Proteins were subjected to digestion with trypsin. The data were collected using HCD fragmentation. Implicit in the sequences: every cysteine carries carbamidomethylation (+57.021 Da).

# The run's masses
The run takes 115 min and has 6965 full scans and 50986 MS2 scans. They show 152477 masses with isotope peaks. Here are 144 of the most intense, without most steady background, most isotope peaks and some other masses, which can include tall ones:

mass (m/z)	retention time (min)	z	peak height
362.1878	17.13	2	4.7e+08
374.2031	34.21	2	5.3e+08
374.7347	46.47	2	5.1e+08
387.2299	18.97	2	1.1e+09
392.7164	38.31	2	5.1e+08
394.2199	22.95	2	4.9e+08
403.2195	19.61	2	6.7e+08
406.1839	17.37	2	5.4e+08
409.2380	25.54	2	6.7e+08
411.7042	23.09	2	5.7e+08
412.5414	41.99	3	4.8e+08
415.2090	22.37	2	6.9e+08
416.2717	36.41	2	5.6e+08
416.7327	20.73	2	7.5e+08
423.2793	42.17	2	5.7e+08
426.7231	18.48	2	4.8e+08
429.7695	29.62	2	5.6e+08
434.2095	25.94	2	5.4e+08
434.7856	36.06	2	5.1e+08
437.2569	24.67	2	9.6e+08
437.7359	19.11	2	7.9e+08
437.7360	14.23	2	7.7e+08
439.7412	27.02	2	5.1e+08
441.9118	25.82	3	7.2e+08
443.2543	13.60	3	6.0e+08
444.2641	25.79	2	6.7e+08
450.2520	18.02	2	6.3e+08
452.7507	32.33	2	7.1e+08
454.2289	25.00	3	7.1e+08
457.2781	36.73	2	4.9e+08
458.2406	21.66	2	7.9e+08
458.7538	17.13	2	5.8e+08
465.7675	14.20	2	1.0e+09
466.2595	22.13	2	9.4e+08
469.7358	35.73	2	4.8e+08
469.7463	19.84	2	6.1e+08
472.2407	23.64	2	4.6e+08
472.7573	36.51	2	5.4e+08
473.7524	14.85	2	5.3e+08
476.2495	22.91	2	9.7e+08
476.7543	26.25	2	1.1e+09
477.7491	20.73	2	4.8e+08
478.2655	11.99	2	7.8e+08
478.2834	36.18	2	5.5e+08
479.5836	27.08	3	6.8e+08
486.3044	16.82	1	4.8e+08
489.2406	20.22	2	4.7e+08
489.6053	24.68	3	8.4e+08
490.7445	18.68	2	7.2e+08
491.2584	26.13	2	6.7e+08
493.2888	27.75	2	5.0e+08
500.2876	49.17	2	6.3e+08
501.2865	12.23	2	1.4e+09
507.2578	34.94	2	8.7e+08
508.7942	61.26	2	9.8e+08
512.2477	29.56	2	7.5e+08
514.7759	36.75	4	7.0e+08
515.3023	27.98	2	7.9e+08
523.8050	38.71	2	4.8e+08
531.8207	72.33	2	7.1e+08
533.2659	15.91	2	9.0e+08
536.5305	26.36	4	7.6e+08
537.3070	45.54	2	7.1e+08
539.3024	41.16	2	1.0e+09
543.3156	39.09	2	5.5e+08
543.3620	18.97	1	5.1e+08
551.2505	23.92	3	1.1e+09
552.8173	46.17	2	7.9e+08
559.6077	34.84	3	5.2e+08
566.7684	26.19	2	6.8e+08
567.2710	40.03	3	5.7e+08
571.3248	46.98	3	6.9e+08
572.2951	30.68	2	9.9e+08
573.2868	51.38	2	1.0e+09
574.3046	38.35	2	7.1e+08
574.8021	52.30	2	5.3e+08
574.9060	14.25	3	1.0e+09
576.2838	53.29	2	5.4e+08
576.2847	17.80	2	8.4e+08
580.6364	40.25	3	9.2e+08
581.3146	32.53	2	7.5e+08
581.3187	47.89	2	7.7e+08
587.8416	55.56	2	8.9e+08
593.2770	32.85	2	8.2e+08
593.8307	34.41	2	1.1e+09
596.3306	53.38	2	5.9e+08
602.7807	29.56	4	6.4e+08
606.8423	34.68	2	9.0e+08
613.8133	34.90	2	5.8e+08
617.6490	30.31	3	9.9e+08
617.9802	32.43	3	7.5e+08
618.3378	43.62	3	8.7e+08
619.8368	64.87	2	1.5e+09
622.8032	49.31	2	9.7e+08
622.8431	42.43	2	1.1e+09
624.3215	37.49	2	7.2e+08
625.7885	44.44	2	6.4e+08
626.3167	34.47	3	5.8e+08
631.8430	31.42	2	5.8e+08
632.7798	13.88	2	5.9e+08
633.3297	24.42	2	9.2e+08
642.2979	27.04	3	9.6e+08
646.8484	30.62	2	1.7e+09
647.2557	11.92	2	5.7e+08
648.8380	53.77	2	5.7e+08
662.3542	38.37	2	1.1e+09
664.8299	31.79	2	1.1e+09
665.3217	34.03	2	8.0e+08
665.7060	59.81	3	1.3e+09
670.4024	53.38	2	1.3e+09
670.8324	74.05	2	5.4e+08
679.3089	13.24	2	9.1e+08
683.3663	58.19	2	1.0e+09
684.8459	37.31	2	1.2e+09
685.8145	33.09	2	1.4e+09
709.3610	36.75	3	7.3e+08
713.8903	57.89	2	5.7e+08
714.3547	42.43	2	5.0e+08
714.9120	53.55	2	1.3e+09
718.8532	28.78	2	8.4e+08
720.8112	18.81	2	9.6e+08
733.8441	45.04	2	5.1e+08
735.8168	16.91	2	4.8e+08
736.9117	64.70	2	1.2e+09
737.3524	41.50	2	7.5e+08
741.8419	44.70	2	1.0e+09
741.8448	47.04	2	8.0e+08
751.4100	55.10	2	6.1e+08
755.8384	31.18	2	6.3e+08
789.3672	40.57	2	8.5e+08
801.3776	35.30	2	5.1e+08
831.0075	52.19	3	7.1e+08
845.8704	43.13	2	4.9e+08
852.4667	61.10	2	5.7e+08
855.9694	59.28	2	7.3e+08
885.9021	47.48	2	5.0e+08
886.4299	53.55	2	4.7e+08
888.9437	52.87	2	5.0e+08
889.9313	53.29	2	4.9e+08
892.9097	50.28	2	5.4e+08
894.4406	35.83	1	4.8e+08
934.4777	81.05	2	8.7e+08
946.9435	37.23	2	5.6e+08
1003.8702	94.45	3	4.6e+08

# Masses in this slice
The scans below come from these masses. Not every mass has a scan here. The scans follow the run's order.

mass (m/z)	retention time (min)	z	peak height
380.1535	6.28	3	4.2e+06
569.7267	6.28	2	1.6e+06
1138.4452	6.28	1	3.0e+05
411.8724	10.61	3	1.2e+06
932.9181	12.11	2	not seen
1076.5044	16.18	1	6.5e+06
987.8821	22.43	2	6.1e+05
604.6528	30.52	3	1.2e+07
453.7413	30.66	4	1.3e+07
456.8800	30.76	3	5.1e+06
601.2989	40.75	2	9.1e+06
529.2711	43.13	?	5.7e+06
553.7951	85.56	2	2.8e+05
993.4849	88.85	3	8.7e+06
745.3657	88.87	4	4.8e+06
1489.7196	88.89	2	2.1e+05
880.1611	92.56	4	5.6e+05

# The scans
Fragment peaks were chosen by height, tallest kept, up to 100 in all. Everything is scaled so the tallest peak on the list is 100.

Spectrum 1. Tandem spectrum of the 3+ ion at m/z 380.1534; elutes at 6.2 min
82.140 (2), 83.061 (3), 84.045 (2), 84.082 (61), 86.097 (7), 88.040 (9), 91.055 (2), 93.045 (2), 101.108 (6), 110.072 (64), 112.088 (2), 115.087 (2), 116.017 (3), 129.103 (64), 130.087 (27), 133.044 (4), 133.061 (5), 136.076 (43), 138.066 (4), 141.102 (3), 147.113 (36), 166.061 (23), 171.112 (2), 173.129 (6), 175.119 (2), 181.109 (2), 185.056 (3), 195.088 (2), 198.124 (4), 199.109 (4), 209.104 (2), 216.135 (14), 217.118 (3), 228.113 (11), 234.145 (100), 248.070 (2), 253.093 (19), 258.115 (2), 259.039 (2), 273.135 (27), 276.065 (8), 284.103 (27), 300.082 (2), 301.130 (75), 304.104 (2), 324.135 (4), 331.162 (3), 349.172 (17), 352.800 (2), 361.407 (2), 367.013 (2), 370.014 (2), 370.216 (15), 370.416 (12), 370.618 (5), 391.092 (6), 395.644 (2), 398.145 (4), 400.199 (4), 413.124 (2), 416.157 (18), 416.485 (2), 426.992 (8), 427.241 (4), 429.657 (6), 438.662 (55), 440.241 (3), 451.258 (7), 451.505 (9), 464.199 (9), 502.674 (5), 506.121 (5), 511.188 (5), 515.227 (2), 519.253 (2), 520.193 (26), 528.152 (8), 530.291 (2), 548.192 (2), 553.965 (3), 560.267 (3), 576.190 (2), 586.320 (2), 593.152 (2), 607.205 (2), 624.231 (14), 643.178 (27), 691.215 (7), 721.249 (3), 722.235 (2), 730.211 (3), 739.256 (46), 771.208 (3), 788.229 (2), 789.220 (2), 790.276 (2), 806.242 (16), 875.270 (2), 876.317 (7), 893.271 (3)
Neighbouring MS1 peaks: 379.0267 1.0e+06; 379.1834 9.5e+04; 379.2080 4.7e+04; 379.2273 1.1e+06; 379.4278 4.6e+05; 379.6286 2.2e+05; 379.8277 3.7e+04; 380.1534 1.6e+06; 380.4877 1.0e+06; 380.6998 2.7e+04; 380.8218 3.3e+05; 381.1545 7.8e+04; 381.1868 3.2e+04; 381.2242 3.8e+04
Peaks accounted for: 147.113: y1, 234.145: y2, 349.172: y3, 464.199: y4, 624.231: y5, 739.256: y6, 876.317: y7, 438.662: y7 2+, 520.193: y8 2+, 400.199: b3, 515.227: b4, 258.115: b4 2+, 790.276: b6, 395.644: b6 2+, 129.103: y1-H2O, 130.087: y1-NH3, 216.135: y2-H2O, 217.118: y2-NH3, 331.162: y3-H2O, 607.205: y5-NH3, 304.104: y5-NH3 2+, 721.249: y6-H2O, 722.235: y6-NH3, 429.657: y7-H2O 2+, 511.188: y8-H2O 2+, 248.070: int(DC-CO), 253.093: int(HD), 273.135: int(YH-CO), 276.065: int(DC), 301.130: int(YH), 391.092: int(DCD), 413.124: int(HDC), 416.157: int(YHD), 506.121: int(DCDD), 528.152: int(HDCD), 576.190: int(YHDC), 84.082: imm. K-NH3, 88.040: imm. D, 101.108: imm. K, 110.072: imm. H, 133.044: imm. C(cam), 136.076: imm. Y
Proposed peptides:
#1 VYHDCDDSK 0.99

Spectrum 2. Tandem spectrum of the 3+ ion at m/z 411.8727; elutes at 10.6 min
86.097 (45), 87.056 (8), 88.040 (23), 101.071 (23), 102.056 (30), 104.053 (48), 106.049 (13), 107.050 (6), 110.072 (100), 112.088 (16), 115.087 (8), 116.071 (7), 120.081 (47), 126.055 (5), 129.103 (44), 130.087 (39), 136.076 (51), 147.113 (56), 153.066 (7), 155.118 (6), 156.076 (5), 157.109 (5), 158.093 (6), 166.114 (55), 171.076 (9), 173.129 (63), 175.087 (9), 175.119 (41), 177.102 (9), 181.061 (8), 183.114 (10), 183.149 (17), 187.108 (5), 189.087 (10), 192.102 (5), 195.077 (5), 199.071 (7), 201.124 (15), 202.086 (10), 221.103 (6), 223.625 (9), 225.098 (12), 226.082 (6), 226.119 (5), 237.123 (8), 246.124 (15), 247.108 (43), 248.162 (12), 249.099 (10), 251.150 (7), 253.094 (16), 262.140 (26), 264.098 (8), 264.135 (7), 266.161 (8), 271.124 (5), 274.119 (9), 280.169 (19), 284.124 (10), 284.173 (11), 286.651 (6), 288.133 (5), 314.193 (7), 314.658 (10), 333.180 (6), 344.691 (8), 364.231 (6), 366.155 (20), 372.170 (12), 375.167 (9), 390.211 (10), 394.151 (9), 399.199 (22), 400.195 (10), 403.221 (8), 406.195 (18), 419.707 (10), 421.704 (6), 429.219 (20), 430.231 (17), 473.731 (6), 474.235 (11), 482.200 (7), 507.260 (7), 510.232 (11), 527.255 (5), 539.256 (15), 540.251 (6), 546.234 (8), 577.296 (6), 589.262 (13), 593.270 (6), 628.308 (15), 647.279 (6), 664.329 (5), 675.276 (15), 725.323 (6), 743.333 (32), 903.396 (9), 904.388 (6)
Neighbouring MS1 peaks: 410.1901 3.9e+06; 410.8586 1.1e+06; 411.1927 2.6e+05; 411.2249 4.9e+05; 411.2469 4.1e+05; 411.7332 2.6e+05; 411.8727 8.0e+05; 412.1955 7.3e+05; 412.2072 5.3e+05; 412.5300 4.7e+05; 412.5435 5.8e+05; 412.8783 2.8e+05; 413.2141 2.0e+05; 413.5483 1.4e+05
Peaks accounted for: 175.119: y1, 166.114: y2 2+, 223.625: y3 2+, 280.169: y4 2+, 344.691: y5 2+, 473.731: y7 2+, 546.234: b4, 675.276: b5, 903.396: b7, 157.109: y1-H2O, 158.093: y1-NH3, 314.193: y2-NH3, 429.219: y3-NH3, 271.124: b2-NH3, 647.279: a5, 406.195: precursor-NH3 3+, 86.097: imm. L/I, 88.040: imm. D, 102.056: imm. E, 104.053: imm. M, 112.088: imm. R-NH3
Proposed peptides:
#1 MREEELDRR 0.99

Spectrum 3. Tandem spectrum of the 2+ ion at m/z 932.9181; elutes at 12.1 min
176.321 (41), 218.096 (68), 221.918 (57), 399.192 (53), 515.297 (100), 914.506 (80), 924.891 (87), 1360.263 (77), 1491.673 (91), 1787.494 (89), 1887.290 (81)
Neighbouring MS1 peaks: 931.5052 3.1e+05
Peaks accounted for: 515.297: y4, 1491.673: y13, 218.096: a2
Proposed peptides:
#1 NMQSCGVESTQQPDRK 0.60

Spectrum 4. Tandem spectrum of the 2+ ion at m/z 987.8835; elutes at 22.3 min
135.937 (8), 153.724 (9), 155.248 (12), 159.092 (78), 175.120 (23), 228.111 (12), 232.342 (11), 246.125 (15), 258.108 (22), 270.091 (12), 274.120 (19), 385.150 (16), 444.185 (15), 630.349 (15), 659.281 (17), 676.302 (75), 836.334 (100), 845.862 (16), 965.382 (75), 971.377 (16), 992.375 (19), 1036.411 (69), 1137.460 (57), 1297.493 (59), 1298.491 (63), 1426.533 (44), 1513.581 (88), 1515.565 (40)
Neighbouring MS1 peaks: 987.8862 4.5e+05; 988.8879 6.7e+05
Peaks accounted for: 175.120: y1, 676.302: y7, 836.334: y8, 965.382: y9, 1036.411: y10, 1137.460: y11, 1297.493: y12, 1426.533: y13, 1513.581: y14, 659.281: y7-NH3, 258.108: b3-H2O, 444.185: b4-H2O, 992.375: b9-H2O, 246.125: int(SW-CO), 274.120: int(SW), 159.092: imm. W, 1298.491: y12 iso1
Proposed peptides:
#1 TSSWSECTAECGGGSQDR 0.99

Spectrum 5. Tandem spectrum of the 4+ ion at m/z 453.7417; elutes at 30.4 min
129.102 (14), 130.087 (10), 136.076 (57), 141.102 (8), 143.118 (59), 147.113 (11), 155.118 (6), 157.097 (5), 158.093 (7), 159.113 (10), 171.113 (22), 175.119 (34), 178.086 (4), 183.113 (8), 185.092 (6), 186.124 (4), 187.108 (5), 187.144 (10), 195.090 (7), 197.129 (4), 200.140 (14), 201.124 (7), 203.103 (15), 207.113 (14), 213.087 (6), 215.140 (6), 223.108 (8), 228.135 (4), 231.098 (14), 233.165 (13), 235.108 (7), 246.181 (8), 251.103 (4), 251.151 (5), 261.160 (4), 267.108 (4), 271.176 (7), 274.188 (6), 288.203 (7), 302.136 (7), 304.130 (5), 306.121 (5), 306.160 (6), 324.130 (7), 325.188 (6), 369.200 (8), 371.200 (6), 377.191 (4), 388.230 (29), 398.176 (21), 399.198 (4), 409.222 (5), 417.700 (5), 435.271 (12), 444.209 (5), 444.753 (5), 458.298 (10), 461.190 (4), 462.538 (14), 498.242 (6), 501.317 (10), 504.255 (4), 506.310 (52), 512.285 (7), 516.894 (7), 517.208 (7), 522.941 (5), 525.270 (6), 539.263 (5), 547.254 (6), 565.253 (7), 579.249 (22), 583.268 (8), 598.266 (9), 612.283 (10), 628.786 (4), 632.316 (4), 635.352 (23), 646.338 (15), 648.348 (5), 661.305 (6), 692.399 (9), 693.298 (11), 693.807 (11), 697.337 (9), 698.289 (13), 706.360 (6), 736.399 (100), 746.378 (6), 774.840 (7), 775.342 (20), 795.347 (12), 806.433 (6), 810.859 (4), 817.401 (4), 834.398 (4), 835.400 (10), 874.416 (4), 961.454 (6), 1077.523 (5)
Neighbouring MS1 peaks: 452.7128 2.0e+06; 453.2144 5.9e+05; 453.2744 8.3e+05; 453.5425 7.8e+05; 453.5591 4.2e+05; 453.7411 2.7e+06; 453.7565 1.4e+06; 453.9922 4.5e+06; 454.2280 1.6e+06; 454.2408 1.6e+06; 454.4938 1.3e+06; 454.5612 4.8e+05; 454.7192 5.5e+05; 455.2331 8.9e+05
Peaks accounted for: 147.113: y1, 246.181: y2, 512.285: y4, 706.360: y6, 835.400: y7, 525.270: y9 2+, 228.135: b2, 129.102: y1-H2O, 130.087: y1-NH3, 817.401: y7-H2O, 632.316: b6-H2O, 746.378: b7-NH3, 200.140: a2
Proposed peptides:
#1 NLEGHVLTIEGHHEVK 0.85

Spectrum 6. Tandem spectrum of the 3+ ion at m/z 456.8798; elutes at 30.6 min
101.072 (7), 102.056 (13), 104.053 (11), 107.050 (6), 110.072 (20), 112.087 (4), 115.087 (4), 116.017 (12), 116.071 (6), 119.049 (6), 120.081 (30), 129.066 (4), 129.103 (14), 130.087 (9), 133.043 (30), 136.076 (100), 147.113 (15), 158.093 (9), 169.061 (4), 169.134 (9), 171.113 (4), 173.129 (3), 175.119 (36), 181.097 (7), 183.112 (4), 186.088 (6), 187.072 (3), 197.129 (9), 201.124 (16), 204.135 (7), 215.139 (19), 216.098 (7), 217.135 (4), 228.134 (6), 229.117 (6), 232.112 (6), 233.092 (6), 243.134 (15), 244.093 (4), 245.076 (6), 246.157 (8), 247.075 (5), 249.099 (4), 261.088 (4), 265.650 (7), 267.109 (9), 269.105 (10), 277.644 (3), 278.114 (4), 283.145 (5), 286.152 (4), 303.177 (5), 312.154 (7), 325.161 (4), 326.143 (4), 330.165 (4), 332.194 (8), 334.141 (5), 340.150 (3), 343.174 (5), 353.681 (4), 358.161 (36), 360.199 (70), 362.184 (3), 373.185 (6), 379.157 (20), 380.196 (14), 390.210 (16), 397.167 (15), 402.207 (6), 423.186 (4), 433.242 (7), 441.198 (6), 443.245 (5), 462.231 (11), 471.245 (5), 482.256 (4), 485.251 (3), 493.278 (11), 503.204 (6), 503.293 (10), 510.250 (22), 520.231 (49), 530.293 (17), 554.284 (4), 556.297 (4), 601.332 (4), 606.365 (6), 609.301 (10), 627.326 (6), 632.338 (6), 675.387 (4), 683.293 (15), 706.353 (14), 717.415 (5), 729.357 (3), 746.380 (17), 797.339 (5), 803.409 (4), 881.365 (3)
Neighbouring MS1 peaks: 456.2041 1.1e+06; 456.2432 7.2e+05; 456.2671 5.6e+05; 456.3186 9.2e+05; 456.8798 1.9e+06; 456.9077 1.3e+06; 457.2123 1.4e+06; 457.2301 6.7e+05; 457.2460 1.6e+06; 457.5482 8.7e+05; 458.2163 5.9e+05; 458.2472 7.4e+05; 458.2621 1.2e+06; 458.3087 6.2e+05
Peaks accounted for: 175.119: y1, 303.177: y2, 360.199: y3, 520.231: y4, 683.293: y5, 797.339: y6, 243.134: b2, 358.161: b3, 471.245: b4, 158.093: y1-NH3, 286.152: y2-NH3, 343.174: y3-NH3, 503.204: y4-NH3, 881.365: y7-NH3, 340.150: b3-H2O, 554.284: b5-H2O, 215.139: a2, 330.165: a3, 101.072: imm. Q, 102.056: imm. E, 112.087: imm. R-NH3, 133.043: imm. C(cam), 136.076: imm. Y
Proposed peptides:
#1 LEDLTNYCGQR 0.99

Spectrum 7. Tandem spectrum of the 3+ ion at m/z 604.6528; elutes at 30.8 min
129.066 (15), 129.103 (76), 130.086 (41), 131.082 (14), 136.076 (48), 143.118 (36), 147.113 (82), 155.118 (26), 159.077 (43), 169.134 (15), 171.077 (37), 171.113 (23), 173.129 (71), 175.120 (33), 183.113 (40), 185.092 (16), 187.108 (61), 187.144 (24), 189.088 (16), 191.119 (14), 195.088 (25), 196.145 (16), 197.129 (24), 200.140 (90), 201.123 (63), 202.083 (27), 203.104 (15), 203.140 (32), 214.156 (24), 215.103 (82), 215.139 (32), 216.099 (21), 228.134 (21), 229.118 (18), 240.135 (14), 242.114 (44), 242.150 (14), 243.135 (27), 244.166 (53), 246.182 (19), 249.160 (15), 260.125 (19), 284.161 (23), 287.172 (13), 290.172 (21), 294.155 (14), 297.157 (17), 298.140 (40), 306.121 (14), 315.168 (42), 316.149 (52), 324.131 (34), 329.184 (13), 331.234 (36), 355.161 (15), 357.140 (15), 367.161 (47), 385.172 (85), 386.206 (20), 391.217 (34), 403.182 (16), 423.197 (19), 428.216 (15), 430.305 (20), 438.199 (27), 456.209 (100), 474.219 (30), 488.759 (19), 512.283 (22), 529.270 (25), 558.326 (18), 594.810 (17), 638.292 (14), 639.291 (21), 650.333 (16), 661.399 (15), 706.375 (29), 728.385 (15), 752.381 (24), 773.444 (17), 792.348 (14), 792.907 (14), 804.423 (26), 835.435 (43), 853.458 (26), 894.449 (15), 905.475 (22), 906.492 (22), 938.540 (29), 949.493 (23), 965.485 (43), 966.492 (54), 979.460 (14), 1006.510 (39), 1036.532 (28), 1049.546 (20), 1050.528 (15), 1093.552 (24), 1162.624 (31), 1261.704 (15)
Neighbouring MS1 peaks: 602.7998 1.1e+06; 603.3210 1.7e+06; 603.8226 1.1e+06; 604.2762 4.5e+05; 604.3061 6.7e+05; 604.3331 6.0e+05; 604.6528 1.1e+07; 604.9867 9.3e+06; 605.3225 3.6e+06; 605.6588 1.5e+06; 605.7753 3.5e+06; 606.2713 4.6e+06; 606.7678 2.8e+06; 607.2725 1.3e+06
Same neutral mass as scan 5, at another charge and at about the same time. The peaks in common include that scan's b2, y1, y2, y4 and y6.
Peaks accounted for: 147.113: y1, 246.182: y2, 512.283: y4, 706.375: y6, 1049.546: y9, 1162.624: y10, 1261.704: y11, 728.385: y13 2+, 792.907: y14 2+, 228.134: b2, 650.333: b6, 129.103: y1-H2O, 130.086: y1-NH3, 200.140: a2, 329.184: a3
Proposed peptides:
#1 NLEGHVLTIEGHHEVK 0.90

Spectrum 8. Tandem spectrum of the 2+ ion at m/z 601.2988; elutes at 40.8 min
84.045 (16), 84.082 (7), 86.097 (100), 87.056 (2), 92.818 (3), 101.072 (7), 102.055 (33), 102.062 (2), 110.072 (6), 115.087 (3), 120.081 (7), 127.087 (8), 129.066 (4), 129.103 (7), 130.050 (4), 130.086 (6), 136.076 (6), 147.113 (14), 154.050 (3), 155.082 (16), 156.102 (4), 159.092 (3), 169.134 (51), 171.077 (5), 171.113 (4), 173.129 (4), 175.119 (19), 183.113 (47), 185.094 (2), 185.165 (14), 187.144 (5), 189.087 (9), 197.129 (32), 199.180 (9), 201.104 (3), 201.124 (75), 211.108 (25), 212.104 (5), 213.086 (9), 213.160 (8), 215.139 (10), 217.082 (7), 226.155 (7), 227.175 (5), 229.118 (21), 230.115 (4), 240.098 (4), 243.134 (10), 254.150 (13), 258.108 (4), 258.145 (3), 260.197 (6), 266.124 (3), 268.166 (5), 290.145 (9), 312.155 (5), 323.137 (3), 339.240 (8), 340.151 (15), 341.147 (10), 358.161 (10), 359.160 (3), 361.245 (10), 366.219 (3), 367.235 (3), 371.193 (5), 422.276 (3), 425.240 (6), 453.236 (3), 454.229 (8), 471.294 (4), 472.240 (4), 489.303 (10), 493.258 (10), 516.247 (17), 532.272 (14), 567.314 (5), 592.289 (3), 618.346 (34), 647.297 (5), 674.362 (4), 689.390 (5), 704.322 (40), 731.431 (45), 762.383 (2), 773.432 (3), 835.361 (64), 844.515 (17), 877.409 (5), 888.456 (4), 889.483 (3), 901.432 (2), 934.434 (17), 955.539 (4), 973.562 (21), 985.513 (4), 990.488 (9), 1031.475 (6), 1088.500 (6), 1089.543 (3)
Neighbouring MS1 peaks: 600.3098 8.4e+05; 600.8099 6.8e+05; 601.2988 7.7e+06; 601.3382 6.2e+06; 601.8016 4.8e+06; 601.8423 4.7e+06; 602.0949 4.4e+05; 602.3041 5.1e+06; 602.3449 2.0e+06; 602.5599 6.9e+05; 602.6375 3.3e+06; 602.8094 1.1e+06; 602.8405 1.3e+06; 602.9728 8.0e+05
Peaks accounted for: 175.119: y1, 290.145: y2, 532.272: y4, 647.297: y5, 704.322: y6, 835.361: y7, 934.434: y8, 1031.475: y9, 516.247: y9 2+, 1088.500: y10, 171.113: b2, 268.166: b3, 367.235: b4, 339.240: a4, 592.289: precursor-H2O 2+, 254.150: int(GPV), 84.045: imm. E-H2O, 86.097: imm. L/I, 102.055: imm. E
Proposed peptides:
#1 LGPVMGDLEDR 0.99
Probable second peptide in the scan: EVEIIEQTIK (2+, m/z 601.34): 147.113: y1, 229.118: b2, 260.197: y2, 358.161: b3, 361.245: y3, 489.303: y4, 618.346: y5, 731.431: y6, 844.515: y7, 973.562: y8

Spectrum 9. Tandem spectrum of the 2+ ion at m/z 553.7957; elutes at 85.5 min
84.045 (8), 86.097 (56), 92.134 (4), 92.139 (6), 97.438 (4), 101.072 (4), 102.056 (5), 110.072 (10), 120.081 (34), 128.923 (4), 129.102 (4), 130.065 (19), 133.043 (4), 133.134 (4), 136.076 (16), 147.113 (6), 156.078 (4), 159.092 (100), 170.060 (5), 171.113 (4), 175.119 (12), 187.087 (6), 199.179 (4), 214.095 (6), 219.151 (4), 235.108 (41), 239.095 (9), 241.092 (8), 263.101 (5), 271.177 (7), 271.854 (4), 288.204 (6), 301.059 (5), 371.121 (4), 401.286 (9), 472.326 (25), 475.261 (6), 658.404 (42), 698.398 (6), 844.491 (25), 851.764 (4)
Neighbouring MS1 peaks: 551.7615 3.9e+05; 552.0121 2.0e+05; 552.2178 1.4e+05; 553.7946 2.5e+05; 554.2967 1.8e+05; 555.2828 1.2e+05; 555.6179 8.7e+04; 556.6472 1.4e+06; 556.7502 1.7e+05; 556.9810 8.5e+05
Peaks accounted for: 175.119: y1, 288.204: y2, 401.286: y3, 472.326: y4, 658.404: y5, 844.491: y6, 263.101: b2, 271.177: y2-NH3, 235.108: a2, 86.097: imm. L/I, 120.081: imm. F, 159.092: imm. W
Proposed peptides:
#1 DFWWALLR 0.99

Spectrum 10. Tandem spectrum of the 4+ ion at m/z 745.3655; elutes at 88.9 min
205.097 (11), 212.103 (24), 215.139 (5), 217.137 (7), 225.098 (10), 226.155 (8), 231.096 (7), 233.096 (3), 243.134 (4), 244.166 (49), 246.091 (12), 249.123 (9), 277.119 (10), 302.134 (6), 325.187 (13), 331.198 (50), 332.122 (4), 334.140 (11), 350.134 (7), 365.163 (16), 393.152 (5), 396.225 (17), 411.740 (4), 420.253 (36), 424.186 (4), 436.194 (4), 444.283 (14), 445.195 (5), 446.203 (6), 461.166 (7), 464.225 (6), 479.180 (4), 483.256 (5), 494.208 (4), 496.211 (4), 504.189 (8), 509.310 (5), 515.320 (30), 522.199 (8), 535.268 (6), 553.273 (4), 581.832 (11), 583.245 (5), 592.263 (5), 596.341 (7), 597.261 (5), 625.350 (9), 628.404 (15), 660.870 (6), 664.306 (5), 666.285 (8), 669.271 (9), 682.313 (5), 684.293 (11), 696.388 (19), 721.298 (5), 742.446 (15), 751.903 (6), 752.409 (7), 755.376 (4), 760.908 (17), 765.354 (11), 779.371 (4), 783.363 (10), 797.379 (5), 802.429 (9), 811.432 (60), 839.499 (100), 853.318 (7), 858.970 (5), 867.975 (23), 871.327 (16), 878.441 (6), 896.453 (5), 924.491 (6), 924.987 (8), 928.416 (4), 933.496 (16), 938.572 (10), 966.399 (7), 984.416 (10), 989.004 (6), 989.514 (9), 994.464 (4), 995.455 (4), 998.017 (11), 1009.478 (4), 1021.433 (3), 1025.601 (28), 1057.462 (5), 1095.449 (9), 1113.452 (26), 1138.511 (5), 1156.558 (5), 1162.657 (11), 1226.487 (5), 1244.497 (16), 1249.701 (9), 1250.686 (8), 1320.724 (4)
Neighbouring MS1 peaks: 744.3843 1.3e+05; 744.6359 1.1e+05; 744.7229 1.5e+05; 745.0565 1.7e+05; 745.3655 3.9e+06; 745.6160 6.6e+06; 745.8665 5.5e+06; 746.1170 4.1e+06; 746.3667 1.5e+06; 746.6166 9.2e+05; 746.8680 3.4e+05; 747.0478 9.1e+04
Peaks accounted for: 244.166: y2, 331.198: y3, 444.283: y4, 515.320: y5, 628.404: y6, 742.446: y7, 839.499: y8, 420.253: y8 2+, 938.572: y9, 1025.601: y10, 1162.657: y11, 581.832: y11 2+, 1249.701: y12, 625.350: y12 2+, 1320.724: y13, 660.870: y13 2+, 696.388: y14 2+, 760.908: y15 2+, 811.432: y16 2+, 867.975: y17 2+, 933.496: y18 2+, 998.017: y19 2+, 246.091: b3, 522.199: b5, 669.271: b6, 871.327: b8, 984.416: b9, 1113.452: b10, 1244.497: b11, 226.155: y2-H2O, 411.740: y8-NH3 2+, 751.903: y15-H2O 2+, 802.429: y16-H2O 2+, 858.970: y17-H2O 2+, 924.491: y18-H2O 2+, 924.987: y18-NH3 2+, 989.004: y19-H2O 2+, 504.189: b5-H2O, 853.318: b8-H2O, 966.399: b9-H2O, 1095.449: b10-H2O, 1226.487: b11-H2O, 494.208: a5, 205.097: int(GF), 212.103: int(PN), 215.139: int(LT), 225.098: int(SH), 231.096: int(TE), 243.134: int(IE), 249.123: int(FE-CO), 277.119: int(FE), 302.134: int(TEA), 325.187: int(PNI), 332.122: int(FSD-H2O), 334.140: int(GFE), 350.134: int(FSD), 396.225: int(PNIA), 424.186: int(FEF), 445.195: int(SDIE), 479.180: int(EFSD), 509.310: int(PNIAI), 596.341: int(PNIAIS), 752.409: y15-H2O 2+ iso1, 989.514: y19-H2O 2+ iso1
Proposed peptides:
#1 GMGFEFSDIEMLTEAASHSVPNIAISPK 0.99

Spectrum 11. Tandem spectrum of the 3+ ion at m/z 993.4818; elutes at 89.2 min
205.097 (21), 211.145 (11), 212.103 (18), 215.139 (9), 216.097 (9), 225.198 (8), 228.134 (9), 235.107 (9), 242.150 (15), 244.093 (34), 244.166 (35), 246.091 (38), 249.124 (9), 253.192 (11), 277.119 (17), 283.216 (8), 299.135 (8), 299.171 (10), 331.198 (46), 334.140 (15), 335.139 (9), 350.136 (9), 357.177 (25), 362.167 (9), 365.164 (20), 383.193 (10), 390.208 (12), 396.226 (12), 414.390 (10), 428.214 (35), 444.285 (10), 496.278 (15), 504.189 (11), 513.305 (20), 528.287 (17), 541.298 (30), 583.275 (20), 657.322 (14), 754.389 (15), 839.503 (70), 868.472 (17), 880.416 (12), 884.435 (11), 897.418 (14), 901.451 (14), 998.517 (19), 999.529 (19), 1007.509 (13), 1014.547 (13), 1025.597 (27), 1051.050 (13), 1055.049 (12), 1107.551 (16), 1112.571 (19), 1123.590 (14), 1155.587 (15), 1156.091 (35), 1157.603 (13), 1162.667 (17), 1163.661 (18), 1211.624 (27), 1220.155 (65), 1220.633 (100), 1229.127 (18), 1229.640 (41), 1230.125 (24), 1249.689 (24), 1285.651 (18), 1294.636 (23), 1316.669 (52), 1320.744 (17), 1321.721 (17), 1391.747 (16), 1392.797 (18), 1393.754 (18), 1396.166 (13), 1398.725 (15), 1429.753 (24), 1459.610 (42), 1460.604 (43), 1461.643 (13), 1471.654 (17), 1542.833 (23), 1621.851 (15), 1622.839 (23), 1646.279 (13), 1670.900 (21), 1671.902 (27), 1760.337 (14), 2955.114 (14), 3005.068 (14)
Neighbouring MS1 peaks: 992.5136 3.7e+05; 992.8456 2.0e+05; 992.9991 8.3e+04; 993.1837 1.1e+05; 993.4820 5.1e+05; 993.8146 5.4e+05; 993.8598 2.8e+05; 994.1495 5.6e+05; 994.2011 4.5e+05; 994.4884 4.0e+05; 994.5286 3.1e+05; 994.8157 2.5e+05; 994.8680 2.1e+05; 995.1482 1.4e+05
Same neutral mass as scan 10, in a different charge state and at about the same time. The peaks in common include scan 10's y2, y3, y4, y8, y10, y11, y12 and y13.
Peaks accounted for: 244.166: y2, 331.198: y3, 444.285: y4, 839.503: y8, 1025.597: y10, 513.305: y10 2+, 1162.667: y11, 1249.689: y12, 1320.744: y13, 1391.747: y14, 1621.851: y16, 1155.587: y22 2+, 1229.127: y23 2+, 246.091: b3, 504.189: b5-H2O, 299.171: int(NIA), 334.140: int(GFE), 350.136: int(FSD), 396.226: int(PNIA), 1156.091: y22 2+ iso1, 1163.661: y11 iso1
Proposed peptides:
#1 GMGFEFSDIEMLTEAASHSVPNIAISPK 0.90
Probable second peptide in the scan: AIENLPIENESVQLISNTLFNHLTNR (3+, m/z 993.86): 390.208: y3, 428.214: b4, 541.298: b5, 1014.547: y8, 1229.640: y10, 1316.669: y11, 1429.753: y12, 1542.833: y13, 1670.900: y14

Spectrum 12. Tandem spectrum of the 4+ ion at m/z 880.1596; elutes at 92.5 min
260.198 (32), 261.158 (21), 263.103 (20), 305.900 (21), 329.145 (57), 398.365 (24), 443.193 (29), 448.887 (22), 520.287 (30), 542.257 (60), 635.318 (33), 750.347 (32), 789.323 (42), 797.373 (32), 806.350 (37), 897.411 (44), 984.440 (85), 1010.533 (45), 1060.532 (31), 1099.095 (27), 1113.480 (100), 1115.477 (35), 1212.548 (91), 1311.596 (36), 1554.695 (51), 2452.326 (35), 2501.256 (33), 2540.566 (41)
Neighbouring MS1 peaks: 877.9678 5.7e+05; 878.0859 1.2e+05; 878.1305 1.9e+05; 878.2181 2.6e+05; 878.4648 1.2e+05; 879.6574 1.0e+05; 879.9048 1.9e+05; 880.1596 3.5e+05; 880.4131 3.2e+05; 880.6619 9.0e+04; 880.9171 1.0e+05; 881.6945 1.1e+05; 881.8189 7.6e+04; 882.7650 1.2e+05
Peaks accounted for: 260.198: y2, 520.287: y4, 635.318: y5, 750.347: y6, 897.411: y7, 984.440: y8, 1113.480: y9, 1212.548: y10, 1311.596: y11, 1554.695: y13, 329.145: b3, 443.193: b4, 542.257: b5, 797.373: b8-H2O, 263.103: int(FD)
Proposed peptides:
#1 NDVNVSSVVDADGLIEGNYDQVVESFDDMELK with an M+2 precursor 0.90

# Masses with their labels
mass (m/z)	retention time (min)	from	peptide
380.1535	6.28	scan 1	VYHDCDDSK
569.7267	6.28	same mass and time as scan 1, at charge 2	VYHDCDDSK
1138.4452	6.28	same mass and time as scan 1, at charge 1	VYHDCDDSK
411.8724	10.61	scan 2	MREEELDRR
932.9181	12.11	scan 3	NMQSCGVESTQQPDRK (uncertain)
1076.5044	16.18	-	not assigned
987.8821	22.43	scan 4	TSSWSECTAECGGGSQDR
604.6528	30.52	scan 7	NLEGHVLTIEGHHEVK
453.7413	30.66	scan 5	NLEGHVLTIEGHHEVK
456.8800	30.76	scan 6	LEDLTNYCGQR
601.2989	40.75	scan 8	LGPVMGDLEDR
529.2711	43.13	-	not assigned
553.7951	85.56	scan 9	DFWWALLR
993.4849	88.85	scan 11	GMGFEFSDIEMLTEAASHSVPNIAISPK
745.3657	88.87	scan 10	GMGFEFSDIEMLTEAASHSVPNIAISPK
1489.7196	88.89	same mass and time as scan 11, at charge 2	GMGFEFSDIEMLTEAASHSVPNIAISPK
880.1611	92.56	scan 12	NDVNVSSVVDADGLIEGNYDQVVESFDDMELK with an M+2 precursor